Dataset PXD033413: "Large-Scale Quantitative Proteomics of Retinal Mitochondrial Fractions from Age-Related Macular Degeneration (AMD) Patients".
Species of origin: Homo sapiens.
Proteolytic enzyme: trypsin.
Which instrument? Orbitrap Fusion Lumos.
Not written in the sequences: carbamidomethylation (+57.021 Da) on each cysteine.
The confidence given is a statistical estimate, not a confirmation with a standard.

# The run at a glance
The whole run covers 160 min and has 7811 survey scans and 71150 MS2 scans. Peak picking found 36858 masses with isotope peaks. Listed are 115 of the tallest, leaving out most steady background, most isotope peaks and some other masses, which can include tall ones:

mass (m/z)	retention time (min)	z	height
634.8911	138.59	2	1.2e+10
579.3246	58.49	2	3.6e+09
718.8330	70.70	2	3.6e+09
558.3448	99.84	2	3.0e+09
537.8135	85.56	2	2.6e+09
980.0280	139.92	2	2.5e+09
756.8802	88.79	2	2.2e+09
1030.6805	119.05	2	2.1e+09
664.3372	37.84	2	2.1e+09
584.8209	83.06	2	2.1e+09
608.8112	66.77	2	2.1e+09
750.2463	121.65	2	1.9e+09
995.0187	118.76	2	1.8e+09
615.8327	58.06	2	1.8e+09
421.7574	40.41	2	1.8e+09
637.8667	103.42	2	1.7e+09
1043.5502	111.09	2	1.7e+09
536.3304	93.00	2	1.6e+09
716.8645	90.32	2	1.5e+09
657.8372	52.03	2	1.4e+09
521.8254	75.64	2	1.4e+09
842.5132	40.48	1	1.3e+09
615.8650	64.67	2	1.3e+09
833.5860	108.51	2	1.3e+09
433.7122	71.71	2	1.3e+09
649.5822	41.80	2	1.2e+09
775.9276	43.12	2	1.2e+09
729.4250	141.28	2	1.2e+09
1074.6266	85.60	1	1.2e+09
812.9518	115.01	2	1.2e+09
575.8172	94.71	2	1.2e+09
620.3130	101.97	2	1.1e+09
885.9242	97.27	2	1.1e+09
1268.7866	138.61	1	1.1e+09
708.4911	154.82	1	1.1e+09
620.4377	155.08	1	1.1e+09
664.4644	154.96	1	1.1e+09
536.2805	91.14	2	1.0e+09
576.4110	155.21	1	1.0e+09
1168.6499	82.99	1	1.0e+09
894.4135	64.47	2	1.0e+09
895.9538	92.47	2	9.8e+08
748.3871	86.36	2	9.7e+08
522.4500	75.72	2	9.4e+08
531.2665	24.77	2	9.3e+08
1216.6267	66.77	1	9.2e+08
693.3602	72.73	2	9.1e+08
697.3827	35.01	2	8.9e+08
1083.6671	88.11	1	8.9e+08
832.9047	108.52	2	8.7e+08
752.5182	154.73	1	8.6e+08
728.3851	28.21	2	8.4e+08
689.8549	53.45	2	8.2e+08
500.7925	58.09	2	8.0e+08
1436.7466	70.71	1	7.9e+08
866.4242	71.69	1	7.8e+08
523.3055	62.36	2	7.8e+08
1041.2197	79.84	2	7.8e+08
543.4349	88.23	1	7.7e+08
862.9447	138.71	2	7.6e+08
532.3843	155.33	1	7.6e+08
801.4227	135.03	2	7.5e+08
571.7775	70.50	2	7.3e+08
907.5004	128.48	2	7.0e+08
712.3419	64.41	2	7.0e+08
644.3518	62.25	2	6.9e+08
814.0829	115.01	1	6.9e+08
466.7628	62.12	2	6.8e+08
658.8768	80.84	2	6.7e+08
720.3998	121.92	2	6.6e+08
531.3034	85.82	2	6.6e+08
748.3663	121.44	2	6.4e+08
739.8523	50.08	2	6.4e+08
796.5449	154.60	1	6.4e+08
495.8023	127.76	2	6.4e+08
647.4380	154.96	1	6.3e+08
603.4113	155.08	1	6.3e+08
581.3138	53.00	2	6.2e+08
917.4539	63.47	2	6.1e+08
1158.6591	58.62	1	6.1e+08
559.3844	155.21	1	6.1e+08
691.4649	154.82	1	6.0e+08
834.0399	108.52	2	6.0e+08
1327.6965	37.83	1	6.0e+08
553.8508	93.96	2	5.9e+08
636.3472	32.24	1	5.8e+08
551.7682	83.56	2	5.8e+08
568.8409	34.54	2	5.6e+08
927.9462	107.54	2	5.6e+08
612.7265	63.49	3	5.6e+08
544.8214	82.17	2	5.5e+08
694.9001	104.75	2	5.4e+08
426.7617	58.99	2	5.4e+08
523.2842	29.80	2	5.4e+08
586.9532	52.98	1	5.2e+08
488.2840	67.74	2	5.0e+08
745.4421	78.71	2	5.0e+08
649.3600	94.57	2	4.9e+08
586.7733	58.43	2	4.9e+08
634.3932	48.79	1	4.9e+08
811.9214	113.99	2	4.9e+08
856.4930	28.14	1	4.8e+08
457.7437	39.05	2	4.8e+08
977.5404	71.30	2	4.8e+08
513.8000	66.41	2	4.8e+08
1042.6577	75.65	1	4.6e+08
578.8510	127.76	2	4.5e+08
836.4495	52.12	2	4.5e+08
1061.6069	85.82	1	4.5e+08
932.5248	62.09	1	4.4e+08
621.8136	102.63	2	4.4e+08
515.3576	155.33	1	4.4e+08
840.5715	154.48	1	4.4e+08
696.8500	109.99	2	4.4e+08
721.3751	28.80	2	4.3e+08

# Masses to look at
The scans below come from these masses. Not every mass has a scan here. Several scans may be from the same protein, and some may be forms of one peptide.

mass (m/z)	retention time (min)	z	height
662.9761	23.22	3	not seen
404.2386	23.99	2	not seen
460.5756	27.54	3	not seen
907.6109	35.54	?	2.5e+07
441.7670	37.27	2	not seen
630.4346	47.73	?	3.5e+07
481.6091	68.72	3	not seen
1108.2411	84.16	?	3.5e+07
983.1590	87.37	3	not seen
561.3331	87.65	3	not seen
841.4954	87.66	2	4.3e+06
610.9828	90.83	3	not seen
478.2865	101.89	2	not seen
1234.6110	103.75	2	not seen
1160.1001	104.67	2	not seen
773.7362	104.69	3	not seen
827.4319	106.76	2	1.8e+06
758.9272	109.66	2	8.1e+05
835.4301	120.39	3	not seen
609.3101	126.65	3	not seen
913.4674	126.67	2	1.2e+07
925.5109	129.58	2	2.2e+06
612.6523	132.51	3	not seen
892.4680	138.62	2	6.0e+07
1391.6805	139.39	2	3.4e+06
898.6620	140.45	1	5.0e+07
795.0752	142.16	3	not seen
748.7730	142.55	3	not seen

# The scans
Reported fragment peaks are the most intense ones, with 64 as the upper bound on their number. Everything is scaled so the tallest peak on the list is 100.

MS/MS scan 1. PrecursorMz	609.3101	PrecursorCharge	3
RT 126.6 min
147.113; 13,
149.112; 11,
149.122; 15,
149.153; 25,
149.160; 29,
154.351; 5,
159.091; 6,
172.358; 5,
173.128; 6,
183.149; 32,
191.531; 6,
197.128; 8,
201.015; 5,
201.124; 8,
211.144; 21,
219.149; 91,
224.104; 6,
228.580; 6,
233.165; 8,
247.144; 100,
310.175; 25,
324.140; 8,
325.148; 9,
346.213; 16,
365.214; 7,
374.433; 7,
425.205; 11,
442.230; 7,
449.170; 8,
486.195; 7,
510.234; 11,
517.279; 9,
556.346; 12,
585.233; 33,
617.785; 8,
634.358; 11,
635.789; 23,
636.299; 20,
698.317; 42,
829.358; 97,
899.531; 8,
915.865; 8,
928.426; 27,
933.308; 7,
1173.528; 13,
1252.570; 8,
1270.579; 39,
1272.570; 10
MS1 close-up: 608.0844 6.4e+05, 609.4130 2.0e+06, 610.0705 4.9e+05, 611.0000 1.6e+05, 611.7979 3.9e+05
Ranking:
1) VFVPLPGSTVMLCDYK	near certain
Explained peaks:
* 147.113 = y1+
* 173.128 = int TV-CO
* 183.149 = int PL-CO
* 197.128 = int VP
* 201.124 = int TV
* 211.144 = int PL
* 219.149 = a2+
* 247.144 = b2+
* 310.175 = y2+
* 346.213 = b3+
* 425.205 = y3+
* 442.230 = int PGSTV
* 556.346 = b5+
* 585.233 = y4+
* 635.789 = y11++
* 698.317 = y5+
* 829.358 = y6+
* 928.426 = y7+
* 1173.528 = y10+
* 1252.570 = y11-H2O+
* 1270.579 = y11+

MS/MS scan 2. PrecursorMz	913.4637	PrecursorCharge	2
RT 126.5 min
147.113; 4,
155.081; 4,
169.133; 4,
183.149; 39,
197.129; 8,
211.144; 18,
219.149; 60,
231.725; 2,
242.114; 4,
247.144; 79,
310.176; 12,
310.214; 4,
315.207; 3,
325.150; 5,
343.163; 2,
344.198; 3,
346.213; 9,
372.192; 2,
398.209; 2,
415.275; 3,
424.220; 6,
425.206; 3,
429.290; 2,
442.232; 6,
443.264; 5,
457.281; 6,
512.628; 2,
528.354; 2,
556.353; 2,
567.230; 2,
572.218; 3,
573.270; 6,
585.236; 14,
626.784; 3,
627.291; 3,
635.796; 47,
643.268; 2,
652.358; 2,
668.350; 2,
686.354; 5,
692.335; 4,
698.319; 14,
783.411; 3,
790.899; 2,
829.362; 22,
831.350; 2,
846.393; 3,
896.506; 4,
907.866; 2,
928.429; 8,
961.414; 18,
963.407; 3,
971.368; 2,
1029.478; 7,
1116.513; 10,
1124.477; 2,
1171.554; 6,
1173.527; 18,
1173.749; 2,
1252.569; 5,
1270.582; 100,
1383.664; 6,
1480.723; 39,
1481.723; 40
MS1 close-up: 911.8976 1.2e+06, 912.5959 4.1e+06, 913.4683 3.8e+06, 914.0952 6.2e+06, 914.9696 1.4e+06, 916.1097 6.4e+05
Same neutral mass as scan 1, at another charge and at about the same time. Recurring here: that scan's y3+, y4+, y5+, y6+, y7+, y10+, y11+ and y11++.
Ranking:
1) VFVPLPGSTVMLCDYK	near certain
Explained peaks:
* 147.113 = y1+
* 155.081 = int PG
* 169.133 = int VP-CO
* 183.149 = int PL-CO
* 197.129 = int VP
* 211.144 = int PL
* 219.149 = a2+
* 242.114 = int PGS
* 247.144 = b2+
* 310.176 = y2+
* 310.214 = int VPL
* 343.163 = int PGST
* 344.198 = int FVP
* 346.213 = b3+
* 425.206 = y3+
* 442.232 = int PGSTV
* 443.264 = b4+
* 457.281 = int FVPL
* 528.354 = a5+
* 556.353 = b5+
* 567.230 = y4-H2O+
* 573.270 = int PGSTVM
* 585.236 = y4+
* 626.784 = y11-H2O++
* 627.291 = y11-H2O++ M+1
* 635.796 = y11++
* 692.335 = y12++
* 698.319 = y5+
* 829.362 = y6+
* 928.429 = y7+
* 1029.478 = y8+
* 1116.513 = y9+
* 1173.527 = y10+
* 1252.569 = y11-H2O+
* 1270.582 = y11+
* 1383.664 = y12+
* 1480.723 = y13+
* 1481.723 = y13+ M+1

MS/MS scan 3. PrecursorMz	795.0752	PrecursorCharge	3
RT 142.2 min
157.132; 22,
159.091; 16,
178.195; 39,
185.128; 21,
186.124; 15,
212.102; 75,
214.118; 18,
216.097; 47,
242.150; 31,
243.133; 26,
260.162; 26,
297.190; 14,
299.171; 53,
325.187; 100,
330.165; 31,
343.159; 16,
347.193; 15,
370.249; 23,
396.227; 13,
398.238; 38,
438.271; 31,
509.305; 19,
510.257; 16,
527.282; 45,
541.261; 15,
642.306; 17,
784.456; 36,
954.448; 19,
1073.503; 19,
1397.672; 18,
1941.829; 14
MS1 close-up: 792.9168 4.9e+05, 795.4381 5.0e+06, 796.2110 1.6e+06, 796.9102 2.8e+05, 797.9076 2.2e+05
Ranking:
1) ALNVEPDGTGLTCSLAPNIISQL	very likely
Explained peaks:
* 157.132 = a2+
* 185.128 = b2+
* 216.097 = int GTG
* 242.150 = y2-H2O+
* 243.133 = y2-NH3+
* 260.162 = y2+
* 299.171 = b3+
* 325.187 = int PNI
* 330.165 = y3-NH3+
* 343.159 = int NVE
* 347.193 = y3+
* 396.227 = int LAPN
* 398.238 = b4+
* 438.271 = int PNII
* 510.257 = b5-NH3+
* 527.282 = b5+
* 541.261 = int PDGTGL
* 784.456 = y7+
* 954.448 = b10+

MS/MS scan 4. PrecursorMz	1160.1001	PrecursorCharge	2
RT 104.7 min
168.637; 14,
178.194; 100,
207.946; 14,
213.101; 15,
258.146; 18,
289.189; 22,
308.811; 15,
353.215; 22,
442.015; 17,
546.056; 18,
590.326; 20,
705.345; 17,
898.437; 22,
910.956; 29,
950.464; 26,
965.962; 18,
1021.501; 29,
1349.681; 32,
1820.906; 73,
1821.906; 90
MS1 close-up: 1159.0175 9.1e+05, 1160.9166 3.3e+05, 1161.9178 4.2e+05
Ranking:
1) VASIQPGGFLTNIAGTSDKWEK	very likely
Explained peaks:
* 258.146 = b3+
* 353.215 = b4-H2O+
* 590.326 = y4+
* 705.345 = y5+
* 910.956 = y17++
* 950.464 = y8+
* 1021.501 = y9+
* 1349.681 = y12+
* 1820.906 = y17+
* 1821.906 = y17+ M+1

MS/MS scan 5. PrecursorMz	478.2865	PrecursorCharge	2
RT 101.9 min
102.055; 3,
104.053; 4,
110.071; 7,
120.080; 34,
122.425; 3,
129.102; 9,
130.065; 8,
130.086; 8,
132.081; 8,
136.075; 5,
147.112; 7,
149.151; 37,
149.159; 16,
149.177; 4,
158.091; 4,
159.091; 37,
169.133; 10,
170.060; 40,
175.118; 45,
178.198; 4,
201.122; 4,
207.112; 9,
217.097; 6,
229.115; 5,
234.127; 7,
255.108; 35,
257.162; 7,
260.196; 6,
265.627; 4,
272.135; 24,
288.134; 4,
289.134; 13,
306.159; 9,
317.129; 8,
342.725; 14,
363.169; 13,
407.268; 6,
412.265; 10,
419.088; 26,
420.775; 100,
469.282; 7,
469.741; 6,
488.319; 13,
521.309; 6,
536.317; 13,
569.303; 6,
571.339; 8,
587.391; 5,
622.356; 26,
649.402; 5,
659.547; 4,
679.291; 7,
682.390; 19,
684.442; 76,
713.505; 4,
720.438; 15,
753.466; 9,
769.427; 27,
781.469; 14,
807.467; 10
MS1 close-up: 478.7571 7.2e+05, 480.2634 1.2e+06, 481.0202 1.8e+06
Ranking:
1) DRPVTLVR	near certain
Explained peaks:
* 158.091 = y1-NH3+
* 175.118 = y1+
* 201.122 = int VT
* 255.108 = b2-NH3+
* 257.162 = y2-NH3+
* 272.135 = b2+
* 342.725 = y6++
* 412.265 = y7-NH3++
* 420.775 = y7++
* 469.282 = parent-H2O++
* 488.319 = y4+
* 569.303 = b5+
* 587.391 = y5+
* 682.390 = b6+
* 684.442 = y6+
* 753.466 = a7+
* 781.469 = b7+

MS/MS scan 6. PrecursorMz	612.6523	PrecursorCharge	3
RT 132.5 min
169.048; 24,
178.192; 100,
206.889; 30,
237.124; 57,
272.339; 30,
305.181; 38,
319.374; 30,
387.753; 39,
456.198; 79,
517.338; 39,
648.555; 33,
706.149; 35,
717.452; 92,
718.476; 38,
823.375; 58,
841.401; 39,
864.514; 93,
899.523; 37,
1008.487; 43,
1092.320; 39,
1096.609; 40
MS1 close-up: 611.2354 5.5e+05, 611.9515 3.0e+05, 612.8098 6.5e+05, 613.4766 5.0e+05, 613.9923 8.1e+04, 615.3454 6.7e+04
Ranking:
1) HGFNVGQTMFSLLVTGK	very likely
Explained peaks:
* 305.181 = y3+
* 456.198 = b4+
* 517.338 = y5+
* 717.452 = y7+
* 823.375 = b8-H2O+
* 841.401 = b8+
* 864.514 = y8+
* 1096.609 = y10+

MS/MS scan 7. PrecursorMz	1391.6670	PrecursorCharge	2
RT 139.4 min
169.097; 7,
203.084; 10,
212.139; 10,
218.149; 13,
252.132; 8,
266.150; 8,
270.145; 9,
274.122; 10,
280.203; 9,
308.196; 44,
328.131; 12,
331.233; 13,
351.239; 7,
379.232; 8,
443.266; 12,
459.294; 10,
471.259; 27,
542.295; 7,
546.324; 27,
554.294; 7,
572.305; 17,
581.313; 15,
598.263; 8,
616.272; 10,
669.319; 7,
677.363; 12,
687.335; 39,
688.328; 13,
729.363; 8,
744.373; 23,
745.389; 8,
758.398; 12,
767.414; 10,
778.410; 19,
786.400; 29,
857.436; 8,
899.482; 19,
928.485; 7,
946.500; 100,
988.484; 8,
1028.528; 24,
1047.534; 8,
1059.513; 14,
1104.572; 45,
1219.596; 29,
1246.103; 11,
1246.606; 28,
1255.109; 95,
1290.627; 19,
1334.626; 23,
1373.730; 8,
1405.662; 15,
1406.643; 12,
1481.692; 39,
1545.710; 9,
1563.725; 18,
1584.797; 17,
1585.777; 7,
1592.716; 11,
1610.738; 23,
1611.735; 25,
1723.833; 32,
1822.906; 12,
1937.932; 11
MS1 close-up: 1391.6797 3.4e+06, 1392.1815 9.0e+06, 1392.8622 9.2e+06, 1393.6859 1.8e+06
Ranking:
1) AMAPPIYTDVLEFDDGTPATMSQIAK	near certain
Explained peaks:
* 169.097 = int AP
* 203.084 = b2+
* 218.149 = y2+
* 252.132 = int TPA-H2O
* 266.150 = int APP
* 270.145 = int TPA
* 274.122 = b3+
* 308.196 = int PPI
* 331.233 = y3+
* 379.232 = int APPI
* 459.294 = y4+
* 471.259 = int PPIY
* 546.324 = y5+
* 572.305 = int PPIYT
* 581.313 = b6+
* 616.272 = int PATMSQ
* 677.363 = y6+
* 687.335 = int PPIYTD
* 744.373 = b7+
* 778.410 = y7+
* 928.485 = y9-H2O+
* 946.500 = y9+
* 1059.513 = b10+
* 1104.572 = y11+
* 1219.596 = y12+
* 1246.103 = y23-H2O++
* 1246.606 = y23-NH3++
* 1255.109 = y23++
* 1290.627 = y24++
* 1334.626 = y13+
* 1481.692 = y14+
* 1545.710 = b14-H2O+
* 1563.725 = b14+
* 1592.716 = y15-H2O+
* 1610.738 = y15+
* 1611.735 = y15+ M+1
* 1723.833 = y16+
* 1822.906 = y17+
* 1937.932 = y18+

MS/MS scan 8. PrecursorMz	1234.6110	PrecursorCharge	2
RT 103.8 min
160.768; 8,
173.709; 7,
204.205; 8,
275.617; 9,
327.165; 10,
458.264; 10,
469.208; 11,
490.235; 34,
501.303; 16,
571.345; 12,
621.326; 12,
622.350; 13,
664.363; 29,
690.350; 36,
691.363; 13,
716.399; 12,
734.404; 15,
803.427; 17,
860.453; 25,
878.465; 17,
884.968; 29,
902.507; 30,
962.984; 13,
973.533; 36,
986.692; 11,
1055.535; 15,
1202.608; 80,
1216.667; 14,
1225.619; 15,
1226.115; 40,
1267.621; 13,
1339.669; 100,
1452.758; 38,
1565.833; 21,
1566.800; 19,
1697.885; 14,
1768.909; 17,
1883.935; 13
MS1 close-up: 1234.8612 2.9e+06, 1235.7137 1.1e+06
Ranking:
1) GTAEGAVDAMLLHGQDVITVSNGGR	very likely
Explained peaks:
* 490.235 = y5+
* 690.350 = y7+
* 803.427 = y8+
* 902.507 = y9+
* 1055.535 = y21++
* 1202.608 = y12+
* 1339.669 = y13+
* 1452.758 = y14+
* 1565.833 = y15+

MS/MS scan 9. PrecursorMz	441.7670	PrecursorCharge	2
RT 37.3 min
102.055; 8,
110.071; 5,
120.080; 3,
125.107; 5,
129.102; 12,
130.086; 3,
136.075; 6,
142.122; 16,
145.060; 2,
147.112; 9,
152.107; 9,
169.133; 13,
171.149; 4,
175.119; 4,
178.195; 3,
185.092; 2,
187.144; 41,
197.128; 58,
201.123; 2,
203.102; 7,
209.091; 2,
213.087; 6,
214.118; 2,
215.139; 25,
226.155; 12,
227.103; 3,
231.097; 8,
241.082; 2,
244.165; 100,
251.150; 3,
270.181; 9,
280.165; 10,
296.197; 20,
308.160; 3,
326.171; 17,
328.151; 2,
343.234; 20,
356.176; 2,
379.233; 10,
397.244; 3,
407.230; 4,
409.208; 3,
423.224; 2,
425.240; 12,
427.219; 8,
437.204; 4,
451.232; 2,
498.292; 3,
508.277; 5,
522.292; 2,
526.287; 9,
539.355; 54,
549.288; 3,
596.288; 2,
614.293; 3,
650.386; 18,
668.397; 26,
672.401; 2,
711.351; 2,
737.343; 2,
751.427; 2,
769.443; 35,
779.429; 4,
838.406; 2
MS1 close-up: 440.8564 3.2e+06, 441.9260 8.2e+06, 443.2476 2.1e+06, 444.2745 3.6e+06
Ranking:
1) LTEPVVPK	near certain
Explained peaks:
* 102.055 = imm. E
* 129.102 = y1-H2O+
* 130.086 = y1-NH3+
* 147.112 = y1+
* 187.144 = a2+
* 197.128 = b2-H2O+
* 203.102 = int TE-CO
* 209.091 = int EP-H2O
* 213.087 = int TE-H2O
* 215.139 = b2+
* 226.155 = y2-H2O+
* 227.103 = int EP
* 231.097 = int TE
* 244.165 = y2+
* 270.181 = y5++
* 296.197 = int PVV
* 326.171 = b3-H2O+
* 328.151 = int TEP
* 343.234 = y3+
* 423.224 = b4-H2O+
* 425.240 = int EPVV
* 427.219 = int TEPV
* 522.292 = b5-H2O+
* 539.355 = y5+
* 650.386 = y6-H2O+
* 668.397 = y6+
* 751.427 = y7-H2O+
* 769.443 = y7+

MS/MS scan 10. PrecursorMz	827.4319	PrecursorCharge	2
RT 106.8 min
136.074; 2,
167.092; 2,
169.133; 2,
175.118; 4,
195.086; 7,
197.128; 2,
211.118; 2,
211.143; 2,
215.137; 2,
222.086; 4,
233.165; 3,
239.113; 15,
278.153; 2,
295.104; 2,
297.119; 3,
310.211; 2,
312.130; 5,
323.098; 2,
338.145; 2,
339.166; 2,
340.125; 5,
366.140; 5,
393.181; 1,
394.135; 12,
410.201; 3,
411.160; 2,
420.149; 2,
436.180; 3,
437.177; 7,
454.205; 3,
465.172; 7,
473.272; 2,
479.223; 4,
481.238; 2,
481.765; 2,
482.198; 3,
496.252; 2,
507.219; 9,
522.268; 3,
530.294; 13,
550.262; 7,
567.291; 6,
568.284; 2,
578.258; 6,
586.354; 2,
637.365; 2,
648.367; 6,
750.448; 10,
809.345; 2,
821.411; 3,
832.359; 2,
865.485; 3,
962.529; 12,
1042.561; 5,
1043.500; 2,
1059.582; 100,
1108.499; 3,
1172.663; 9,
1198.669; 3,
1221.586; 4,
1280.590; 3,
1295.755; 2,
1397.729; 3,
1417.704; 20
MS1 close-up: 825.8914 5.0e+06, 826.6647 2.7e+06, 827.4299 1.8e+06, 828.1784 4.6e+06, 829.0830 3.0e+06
Ranking:
1) AANN(-17.03)GALPPDLSYIVR	toss-up
2) AAN(-17.03)NGALPPDLSYIVR	long shot
Explained peaks (top candidate):
* 136.074 = imm. Y
* 175.118 = y1+
* 211.143 = int LP
* 239.113 = b3-H2O+
* 339.166 = int N(-17.03)GAL
* 340.125 = int ANN(-17.03)G
* 394.135 = b5-NH3+
* 411.160 = b5+
* 454.205 = a6+
* 465.172 = b6-NH3+
* 481.765 = y8++
* 482.198 = b6+
* 530.294 = y9++
* 578.258 = b7-NH3+
* 637.365 = y5+
* 750.448 = y6+
* 865.485 = y7+
* 962.529 = y8+
* 1042.561 = y9-NH3+
* 1059.582 = y9+
* 1172.663 = y10+
* 1397.729 = y13+

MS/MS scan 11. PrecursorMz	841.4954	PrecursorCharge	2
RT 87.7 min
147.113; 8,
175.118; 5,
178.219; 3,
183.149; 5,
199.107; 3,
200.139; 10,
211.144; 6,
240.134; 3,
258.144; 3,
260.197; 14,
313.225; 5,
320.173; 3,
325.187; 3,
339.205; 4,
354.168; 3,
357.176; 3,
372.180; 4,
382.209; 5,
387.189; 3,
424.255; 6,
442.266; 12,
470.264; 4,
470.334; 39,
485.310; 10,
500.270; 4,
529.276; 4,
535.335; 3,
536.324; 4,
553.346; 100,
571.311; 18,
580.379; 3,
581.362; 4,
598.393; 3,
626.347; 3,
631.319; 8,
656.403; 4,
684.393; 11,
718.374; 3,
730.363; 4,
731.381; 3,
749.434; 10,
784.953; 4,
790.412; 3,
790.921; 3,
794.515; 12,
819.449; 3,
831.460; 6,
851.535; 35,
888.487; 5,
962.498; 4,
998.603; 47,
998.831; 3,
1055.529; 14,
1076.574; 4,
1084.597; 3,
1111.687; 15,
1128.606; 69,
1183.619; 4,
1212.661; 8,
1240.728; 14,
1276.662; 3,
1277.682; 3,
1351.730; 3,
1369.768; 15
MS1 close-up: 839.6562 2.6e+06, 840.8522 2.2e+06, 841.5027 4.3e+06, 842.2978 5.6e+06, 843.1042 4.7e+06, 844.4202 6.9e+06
Ranking:
1) IAKEEIFGPVQPILK	near certain
Explained peaks:
* 147.113 = y1+
* 183.149 = int PI-CO
* 200.139 = int AK
* 211.144 = int PI
* 240.134 = int KE-H2O
* 258.144 = int KE
* 260.197 = y2+
* 313.225 = b3+
* 325.187 = int PVQ
* 339.205 = int QPI
* 382.209 = int GPVQ
* 387.189 = int KEE
* 424.255 = b4-H2O+
* 442.266 = b4+
* 470.334 = y4+
* 500.270 = int KEEI
* 571.311 = b5+
* 581.362 = y5-NH3+
* 598.393 = y5+
* 684.393 = b6+
* 749.434 = y13++
* 784.953 = y14++
* 794.515 = y7+
* 831.460 = b7+
* 851.535 = y8+
* 888.487 = b8+
* 998.603 = y9+
* 1084.597 = b10+
* 1111.687 = y10+
* 1212.661 = b11+
* 1240.728 = y11+
* 1369.768 = y12+

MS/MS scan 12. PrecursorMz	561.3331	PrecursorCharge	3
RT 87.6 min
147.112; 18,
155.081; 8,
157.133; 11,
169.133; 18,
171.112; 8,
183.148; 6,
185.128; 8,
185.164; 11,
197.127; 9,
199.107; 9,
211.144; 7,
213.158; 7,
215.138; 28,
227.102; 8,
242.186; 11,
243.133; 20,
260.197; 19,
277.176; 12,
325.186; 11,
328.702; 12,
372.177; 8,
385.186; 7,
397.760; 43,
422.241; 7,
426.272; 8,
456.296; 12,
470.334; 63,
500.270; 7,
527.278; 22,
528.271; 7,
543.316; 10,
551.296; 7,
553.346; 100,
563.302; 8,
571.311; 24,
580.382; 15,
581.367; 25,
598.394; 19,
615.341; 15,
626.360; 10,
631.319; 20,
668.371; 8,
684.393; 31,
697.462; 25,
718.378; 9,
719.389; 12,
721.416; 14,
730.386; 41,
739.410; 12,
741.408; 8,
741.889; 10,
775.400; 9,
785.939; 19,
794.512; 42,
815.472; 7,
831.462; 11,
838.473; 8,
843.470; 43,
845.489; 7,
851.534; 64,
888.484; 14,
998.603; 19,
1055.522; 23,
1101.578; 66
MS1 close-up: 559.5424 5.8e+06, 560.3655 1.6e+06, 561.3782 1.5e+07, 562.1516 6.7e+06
Same neutral mass as scan 11, in a different charge state and at about the same time. Recurring here: scan 11's b8+, y1+, y2+, y4+, y5+, y7+, y8+ and y9+.
Ranking:
1) IAKEEIFGPVQPILK	near certain
Explained peaks:
* 147.112 = y1+
* 157.133 = a2+
* 185.128 = b2+
* 242.186 = y2-H2O+
* 260.197 = y2+
* 325.186 = int PVQ
* 372.177 = int EEI
* 397.760 = y7++
* 422.241 = int PVQP
* 426.272 = y8++
* 470.334 = y4+
* 500.270 = int KEEI
* 543.316 = a5+
* 571.311 = b5+
* 581.367 = y5-NH3+
* 598.394 = y5+
* 684.393 = b6+
* 697.462 = y6+
* 794.512 = y7+
* 831.462 = b7+
* 851.534 = y8+
* 888.484 = b8+
* 998.603 = y9+

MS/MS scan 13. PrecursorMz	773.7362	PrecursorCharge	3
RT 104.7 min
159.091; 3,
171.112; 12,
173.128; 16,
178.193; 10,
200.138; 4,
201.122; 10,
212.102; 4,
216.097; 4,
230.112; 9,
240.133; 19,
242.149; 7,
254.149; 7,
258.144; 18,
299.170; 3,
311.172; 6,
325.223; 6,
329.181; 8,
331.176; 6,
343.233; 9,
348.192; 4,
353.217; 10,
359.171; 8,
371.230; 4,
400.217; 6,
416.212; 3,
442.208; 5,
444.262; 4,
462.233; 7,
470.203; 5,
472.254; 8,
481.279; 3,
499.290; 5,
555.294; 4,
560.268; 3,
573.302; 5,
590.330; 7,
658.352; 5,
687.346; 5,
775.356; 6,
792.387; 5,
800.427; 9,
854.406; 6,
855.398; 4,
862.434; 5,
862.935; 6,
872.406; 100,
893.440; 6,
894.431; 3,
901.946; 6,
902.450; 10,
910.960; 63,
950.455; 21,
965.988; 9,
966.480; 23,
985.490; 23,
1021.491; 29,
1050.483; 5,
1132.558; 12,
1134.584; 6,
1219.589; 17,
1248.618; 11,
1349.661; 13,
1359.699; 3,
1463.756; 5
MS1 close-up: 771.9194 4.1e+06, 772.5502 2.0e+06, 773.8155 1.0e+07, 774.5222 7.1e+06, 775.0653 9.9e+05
Same neutral mass as scan 4, in a different charge state and at about the same time. Recurring here: scan 4's b3+, y4+, y8+, y9+, y12+ and y17++.
Ranking:
1) VASIQPGGFLTNIAGTSDKWEK	near certain
Explained peaks:
* 159.091 = imm. W
* 171.112 = b2+
* 212.102 = int PGG
* 216.097 = int TN
* 230.112 = int AGT
* 240.133 = b3-H2O+
* 242.149 = int IQ
* 258.144 = b3+
* 299.170 = int NIA
* 343.233 = a4+
* 353.217 = b4-H2O+
* 359.171 = int PGGF
* 371.230 = b4+
* 400.217 = int ASIQ
* 462.233 = y3+
* 472.254 = int PGGFL
* 481.279 = b5-H2O+
* 499.290 = b5+
* 573.302 = y4-NH3+
* 590.330 = y4+
* 687.346 = y5-H2O+
* 775.356 = y6-NH3+
* 792.387 = y6+
* 862.434 = y16++
* 862.935 = y16++ M+1
* 893.440 = y7+
* 901.946 = y17-H2O++
* 902.450 = y17-NH3++
* 910.960 = y17++
* 950.455 = y8+
* 965.988 = y18-H2O++
* 966.480 = y18-NH3++
* 1021.491 = y9+
* 1134.584 = y10+
* 1248.618 = y11+
* 1349.661 = y12+
Likely interfering peptide: VTQSFLPPGWEMR/2 at m/z 774.39, with b2+ 201.122, b3+ 329.181, b4+ 416.212, y7+ 872.406, y8+ 985.490, y9+ 1132.558, y10+ 1219.589

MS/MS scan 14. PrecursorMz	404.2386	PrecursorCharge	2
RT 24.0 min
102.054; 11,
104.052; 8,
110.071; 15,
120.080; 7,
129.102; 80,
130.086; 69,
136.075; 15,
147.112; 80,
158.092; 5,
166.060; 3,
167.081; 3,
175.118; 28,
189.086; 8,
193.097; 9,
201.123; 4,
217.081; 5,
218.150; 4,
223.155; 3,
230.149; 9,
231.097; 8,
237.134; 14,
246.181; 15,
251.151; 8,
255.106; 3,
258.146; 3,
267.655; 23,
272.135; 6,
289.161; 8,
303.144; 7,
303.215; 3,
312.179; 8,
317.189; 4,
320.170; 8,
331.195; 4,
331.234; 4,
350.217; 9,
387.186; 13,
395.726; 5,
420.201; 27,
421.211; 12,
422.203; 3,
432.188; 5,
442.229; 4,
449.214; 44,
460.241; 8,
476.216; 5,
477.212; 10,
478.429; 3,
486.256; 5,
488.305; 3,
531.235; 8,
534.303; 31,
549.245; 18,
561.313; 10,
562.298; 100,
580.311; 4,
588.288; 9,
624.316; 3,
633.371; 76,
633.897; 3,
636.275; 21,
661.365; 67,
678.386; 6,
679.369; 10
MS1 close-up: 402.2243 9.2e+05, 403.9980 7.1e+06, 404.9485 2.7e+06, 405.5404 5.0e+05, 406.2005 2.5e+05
Ranking:
1) KNTAFVK	toss-up
Explained peaks:
* 120.080 = imm. F
* 129.102 = y1-H2O+
* 130.086 = y1-NH3+
* 147.112 = y1+
* 246.181 = y2+
* 395.726 = parent-NH3++
* 534.303 = a5+
* 562.298 = b5+
* 633.371 = a6+
* 661.365 = b6+
* 679.369 = y6+

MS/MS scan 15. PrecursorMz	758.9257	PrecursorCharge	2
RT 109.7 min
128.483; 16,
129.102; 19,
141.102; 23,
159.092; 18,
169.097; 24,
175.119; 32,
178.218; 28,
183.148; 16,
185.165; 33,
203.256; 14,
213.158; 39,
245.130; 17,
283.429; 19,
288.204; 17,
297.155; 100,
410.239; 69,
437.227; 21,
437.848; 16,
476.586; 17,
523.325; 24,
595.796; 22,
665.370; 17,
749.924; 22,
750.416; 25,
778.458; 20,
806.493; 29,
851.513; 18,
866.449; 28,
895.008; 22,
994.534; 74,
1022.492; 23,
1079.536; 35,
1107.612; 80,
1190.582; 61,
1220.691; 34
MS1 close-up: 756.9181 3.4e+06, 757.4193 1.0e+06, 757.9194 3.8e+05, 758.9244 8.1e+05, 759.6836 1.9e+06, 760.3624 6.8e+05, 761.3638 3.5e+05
Ranking:
1) QAPLLTLYSAQGVR	likely
Explained peaks:
* 141.102 = int AP-CO
* 169.097 = int AP
* 175.119 = y1+
* 297.155 = b3+
* 410.239 = b4+
* 523.325 = b5+
* 749.924 = parent-H2O++
* 750.416 = parent-NH3++
* 994.534 = y9+
* 1107.612 = y10+
* 1220.691 = y11+

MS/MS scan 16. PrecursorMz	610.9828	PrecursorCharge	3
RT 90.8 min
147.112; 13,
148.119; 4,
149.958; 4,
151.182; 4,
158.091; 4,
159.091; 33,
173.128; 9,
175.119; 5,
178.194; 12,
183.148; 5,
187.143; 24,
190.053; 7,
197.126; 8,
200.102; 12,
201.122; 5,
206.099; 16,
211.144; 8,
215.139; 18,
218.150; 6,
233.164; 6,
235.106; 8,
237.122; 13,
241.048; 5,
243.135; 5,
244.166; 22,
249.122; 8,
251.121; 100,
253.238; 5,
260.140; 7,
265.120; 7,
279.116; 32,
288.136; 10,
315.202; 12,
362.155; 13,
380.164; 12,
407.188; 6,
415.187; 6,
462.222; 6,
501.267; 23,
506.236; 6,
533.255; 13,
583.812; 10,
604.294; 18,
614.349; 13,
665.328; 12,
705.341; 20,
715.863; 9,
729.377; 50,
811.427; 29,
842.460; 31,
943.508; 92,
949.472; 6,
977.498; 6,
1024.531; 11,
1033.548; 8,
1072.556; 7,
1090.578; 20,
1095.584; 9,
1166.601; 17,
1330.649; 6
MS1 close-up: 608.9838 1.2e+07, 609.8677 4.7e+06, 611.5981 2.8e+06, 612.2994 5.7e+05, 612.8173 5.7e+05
Ranking:
1) LTWTYAANVGEHDLLK	near certain
Explained peaks:
* 147.112 = y1+
* 159.091 = imm. W
* 187.143 = y3++
* 197.126 = b2-H2O+
* 215.139 = b2+
* 407.188 = int TYAA
* 583.812 = y11++
* 665.328 = b5+
* 715.863 = y13++
* 811.427 = y7+
* 1024.531 = y9+
* 1095.584 = y10+
* 1166.601 = y11+

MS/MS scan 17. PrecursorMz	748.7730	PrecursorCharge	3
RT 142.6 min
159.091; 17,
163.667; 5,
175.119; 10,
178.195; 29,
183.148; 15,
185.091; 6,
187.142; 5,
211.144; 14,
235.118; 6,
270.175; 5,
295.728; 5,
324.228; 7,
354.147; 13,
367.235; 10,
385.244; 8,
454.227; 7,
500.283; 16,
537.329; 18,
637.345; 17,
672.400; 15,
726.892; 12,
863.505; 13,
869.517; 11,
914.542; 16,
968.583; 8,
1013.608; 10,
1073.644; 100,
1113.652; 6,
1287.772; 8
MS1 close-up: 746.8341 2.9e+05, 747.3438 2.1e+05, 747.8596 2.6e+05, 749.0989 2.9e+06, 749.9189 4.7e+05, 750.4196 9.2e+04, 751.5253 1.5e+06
Ranking:
1) WTTTALGLLTIPIIIHPIDR	very likely
Explained peaks:
* 159.091 = imm. W
* 175.119 = y1+
* 183.148 = int IP-CO
* 211.144 = int IP
* 235.118 = int HP
* 324.228 = int IPI
* 385.244 = int GLLT
* 500.283 = y4+
* 537.329 = y9++
* 637.345 = y5+
* 863.505 = y7+
* 1073.644 = y9+
* 1287.772 = y11+

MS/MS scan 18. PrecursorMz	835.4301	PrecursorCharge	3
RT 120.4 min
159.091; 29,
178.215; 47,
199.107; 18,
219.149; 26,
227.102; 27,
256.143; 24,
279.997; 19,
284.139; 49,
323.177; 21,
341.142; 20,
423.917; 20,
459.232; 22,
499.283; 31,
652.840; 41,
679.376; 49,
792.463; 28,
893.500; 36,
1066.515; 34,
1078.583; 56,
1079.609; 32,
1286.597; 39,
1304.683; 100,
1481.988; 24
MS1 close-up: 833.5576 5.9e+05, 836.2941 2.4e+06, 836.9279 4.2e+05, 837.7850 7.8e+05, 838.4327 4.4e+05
Ranking:
1) FVSQIAAAEPWPENATLYQQLK	toss-up
Explained peaks:
* 159.091 = imm. W
* 199.107 = int EP-CO
* 219.149 = a2+
* 227.102 = int EP
* 256.143 = int PW-CO
* 284.139 = int PW
* 341.142 = int PEN
* 499.283 = y4-NH3+
* 652.840 = y11++
* 679.376 = y5+
* 792.463 = y6+
* 893.500 = y7+
* 1078.583 = y9+
* 1304.683 = y11+

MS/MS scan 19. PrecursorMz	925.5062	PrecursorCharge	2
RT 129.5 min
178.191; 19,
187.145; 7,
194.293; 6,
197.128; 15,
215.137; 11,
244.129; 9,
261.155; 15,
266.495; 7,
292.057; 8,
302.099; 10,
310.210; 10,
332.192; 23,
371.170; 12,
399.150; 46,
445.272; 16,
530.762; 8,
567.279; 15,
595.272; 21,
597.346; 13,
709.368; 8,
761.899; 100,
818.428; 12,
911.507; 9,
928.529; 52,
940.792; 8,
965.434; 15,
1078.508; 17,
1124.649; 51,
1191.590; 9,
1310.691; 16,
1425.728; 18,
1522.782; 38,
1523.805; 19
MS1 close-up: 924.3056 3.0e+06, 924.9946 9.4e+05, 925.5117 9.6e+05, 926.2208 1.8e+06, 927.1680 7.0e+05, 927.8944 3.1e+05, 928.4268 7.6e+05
Ranking:
1) LTLPN(+0.98)GEPVPCLLLANK	near certain
Explained peaks:
* 187.145 = a2+
* 197.128 = b2-H2O+
* 215.137 = b2+
* 244.129 = y2-NH3+
* 261.155 = y2+
* 302.099 = int N(+0.98)GE
* 310.210 = b3-H2O+
* 332.192 = y3+
* 371.170 = int PCL
* 399.150 = int PN(+0.98)GE
* 445.272 = y4+
* 595.272 = int PN(+0.98)GEPV
* 761.899 = y14++
* 818.428 = y15++
* 911.507 = y8-NH3+
* 928.529 = y8+
* 1124.649 = y10+
* 1310.691 = y12+
* 1425.728 = y13+
* 1522.782 = y14+

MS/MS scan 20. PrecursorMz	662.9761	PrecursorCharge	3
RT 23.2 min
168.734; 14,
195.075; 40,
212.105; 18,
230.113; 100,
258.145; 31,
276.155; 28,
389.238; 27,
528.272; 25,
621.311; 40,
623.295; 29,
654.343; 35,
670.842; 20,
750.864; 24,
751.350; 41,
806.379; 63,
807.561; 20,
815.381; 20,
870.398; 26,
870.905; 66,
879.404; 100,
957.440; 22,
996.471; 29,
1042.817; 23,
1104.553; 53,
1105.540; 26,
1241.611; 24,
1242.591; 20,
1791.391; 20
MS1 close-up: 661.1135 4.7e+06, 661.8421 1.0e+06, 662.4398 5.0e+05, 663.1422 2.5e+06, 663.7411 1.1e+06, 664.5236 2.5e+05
Ranking:
1) TQEQCVHNETKNELEK	very likely
Explained peaks:
* 212.105 = b2-H2O+
* 230.113 = b2+
* 258.145 = y2-H2O+
* 276.155 = y2+
* 389.238 = y3+
* 621.311 = y10++
* 670.842 = y11++
* 750.864 = y12++
* 806.379 = y13-NH3++
* 870.398 = y14-H2O++
* 879.404 = y14++
* 1104.553 = y9+
* 1241.611 = y10+

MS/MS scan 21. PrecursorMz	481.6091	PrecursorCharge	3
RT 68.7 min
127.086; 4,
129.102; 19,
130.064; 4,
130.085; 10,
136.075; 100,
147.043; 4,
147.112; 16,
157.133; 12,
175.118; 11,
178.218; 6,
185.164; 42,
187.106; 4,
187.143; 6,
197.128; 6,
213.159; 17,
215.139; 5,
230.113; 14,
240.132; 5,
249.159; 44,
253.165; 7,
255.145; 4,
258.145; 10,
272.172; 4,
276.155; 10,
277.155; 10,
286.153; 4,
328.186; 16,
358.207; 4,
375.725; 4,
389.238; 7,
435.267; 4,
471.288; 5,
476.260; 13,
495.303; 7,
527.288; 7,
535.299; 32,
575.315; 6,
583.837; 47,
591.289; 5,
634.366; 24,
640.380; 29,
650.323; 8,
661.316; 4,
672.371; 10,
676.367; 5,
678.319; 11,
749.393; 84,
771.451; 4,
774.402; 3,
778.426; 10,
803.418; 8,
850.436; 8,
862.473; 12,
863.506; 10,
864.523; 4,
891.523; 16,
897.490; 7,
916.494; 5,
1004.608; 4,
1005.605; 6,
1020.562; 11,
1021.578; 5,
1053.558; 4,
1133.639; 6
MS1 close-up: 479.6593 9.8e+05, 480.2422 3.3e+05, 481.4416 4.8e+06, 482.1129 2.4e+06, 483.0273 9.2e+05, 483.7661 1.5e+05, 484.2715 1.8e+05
Ranking:
1) YLIRPQPWLEK	near certain
Explained peaks:
* 129.102 = y1-H2O+
* 130.085 = y1-NH3+
* 136.075 = imm. Y
* 147.112 = y1+
* 249.159 = a2+
* 258.145 = y2-H2O+
* 276.155 = y2+
* 277.155 = b2+
* 389.238 = y3+
* 495.303 = int IRPQ
* 527.288 = y8++
* 575.315 = y4+
* 583.837 = y9++
* 640.380 = y10++
* 672.371 = y5+
* 771.451 = b6+
* 897.490 = y7+

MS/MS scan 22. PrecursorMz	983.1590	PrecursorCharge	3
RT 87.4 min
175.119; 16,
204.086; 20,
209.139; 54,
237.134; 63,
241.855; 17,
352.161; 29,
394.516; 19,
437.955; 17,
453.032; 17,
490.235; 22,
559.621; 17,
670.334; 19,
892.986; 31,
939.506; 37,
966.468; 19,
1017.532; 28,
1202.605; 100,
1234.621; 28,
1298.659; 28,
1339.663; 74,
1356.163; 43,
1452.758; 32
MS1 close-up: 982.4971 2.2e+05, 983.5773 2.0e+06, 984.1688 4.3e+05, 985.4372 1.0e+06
Compared with scan 8, this peptide measures about 479.25 Da heavier. The peaks in common include that scan's y5+, y12+, y13+ and y14+.
Ranking:
1) HVDKGTAEGAVDAMLLHGQDVITVSNGGR	very likely
Explained peaks:
* 175.119 = y1+
* 209.139 = a2+
* 237.134 = b2+
* 352.161 = b3+
* 490.235 = y5+
* 670.334 = y13++
* 966.468 = b10+
* 1017.532 = y10+
* 1202.605 = y12+
* 1234.621 = y25++
* 1298.659 = y26++
* 1339.663 = y13+
* 1356.163 = y27++
* 1452.758 = y14+

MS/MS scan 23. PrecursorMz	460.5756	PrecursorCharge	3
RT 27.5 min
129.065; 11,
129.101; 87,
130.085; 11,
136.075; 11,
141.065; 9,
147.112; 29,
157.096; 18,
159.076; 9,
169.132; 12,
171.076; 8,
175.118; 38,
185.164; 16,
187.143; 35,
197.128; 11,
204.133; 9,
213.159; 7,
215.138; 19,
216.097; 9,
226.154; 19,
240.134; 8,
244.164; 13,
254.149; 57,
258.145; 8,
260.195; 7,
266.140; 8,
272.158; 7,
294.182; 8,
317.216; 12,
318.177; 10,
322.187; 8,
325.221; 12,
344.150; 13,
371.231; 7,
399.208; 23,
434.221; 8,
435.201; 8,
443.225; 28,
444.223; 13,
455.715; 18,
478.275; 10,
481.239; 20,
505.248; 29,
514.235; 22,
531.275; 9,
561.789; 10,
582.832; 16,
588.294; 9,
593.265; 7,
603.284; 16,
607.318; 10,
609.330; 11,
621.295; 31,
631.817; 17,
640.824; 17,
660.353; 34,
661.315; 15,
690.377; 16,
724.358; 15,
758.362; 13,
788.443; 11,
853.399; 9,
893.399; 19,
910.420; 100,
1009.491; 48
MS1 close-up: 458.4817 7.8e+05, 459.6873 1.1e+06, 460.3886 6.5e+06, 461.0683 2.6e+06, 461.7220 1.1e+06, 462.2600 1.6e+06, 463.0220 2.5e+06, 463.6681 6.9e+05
Ranking:
1) VGTLVGEDKYGNK	near certain
Explained peaks:
* 129.101 = a2+
* 130.085 = y1-NH3+
* 136.075 = imm. Y
* 141.065 = int GT-H2O
* 147.112 = y1+
* 157.096 = b2+
* 159.076 = int GT
* 185.164 = int LV-CO
* 187.143 = int TL-CO
* 197.128 = int TL-H2O
* 213.159 = int LV
* 215.138 = int TL
* 240.134 = b3-H2O+
* 254.149 = int GTL-H2O
* 258.145 = b3+
* 272.158 = int GTL
* 318.177 = y3+
* 371.231 = b4+
* 455.715 = y8++
* 481.239 = y4+
* 505.248 = y9++
* 561.789 = y10++
* 609.330 = y5+
* 631.817 = y12-H2O++
* 640.824 = y12++
* 724.358 = y6+
* 853.399 = y7+
* 893.399 = y8-NH3+
* 910.420 = y8+
* 1009.491 = y9+

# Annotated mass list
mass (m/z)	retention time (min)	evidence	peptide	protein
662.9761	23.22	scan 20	TQEQCVHNETKNELEK	OPA1
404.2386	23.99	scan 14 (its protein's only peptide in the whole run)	KNTAFVK (only a guess)	UPF2, if the peptide is right (rests on one peptide)
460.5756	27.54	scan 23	VGTLVGEDKYGNK	NDUFA12
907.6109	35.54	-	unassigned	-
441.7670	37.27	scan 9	LTEPVVPK	ACP2
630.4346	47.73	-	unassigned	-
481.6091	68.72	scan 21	YLIRPQPWLEK	FUT8
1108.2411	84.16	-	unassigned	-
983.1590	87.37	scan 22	HVDKGTAEGAVDAMLLHGQDVITVSNGGR	EMC1
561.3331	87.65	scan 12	IAKEEIFGPVQPILK	ALDH1A3
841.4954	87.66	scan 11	IAKEEIFGPVQPILK	ALDH1A3
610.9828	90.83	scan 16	LTWTYAANVGEHDLLK	VPS13C
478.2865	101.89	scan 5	DRPVTLVR	NDUFB10
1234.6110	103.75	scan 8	GTAEGAVDAMLLHGQDVITVSNGGR	EMC1
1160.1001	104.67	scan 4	VASIQPGGFLTNIAGTSDKWEK	HSD17B2
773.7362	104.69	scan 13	VASIQPGGFLTNIAGTSDKWEK	HSD17B2
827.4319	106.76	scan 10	AANN(-17.03)GALPPDLSYIVR (only a guess)	CYC1, if the peptide is right
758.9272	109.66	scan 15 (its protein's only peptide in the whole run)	QAPLLTLYSAQGVR (uncertain)	COL11A2, if the peptide is right (rests on one peptide)
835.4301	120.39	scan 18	FVSQIAAAEPWPENATLYQQLK (uncertain)	MTX2, if the peptide is right
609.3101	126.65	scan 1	VFVPLPGSTVMLCDYK	ODR4
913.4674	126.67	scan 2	VFVPLPGSTVMLCDYK	ODR4
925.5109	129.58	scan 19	LTLPN(+0.98)GEPVPCLLLANK	RAB29
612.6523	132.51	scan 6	HGFNVGQTMFSLLVTGK	PDE6A
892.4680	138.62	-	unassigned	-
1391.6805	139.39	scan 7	AMAPPIYTDVLEFDDGTPATMSQIAK	CYC1
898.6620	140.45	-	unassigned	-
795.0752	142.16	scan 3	ALNVEPDGTGLTCSLAPNIISQL	PRDX5
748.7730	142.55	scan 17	WTTTALGLLTIPIIIHPIDR	MTFP1

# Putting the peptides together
- Scans 8 and 22: 2 peptides of ER membrane protein complex subunit 1 (EMC1, Q8N766). These scans cover residues 77-105 of its 993 residues.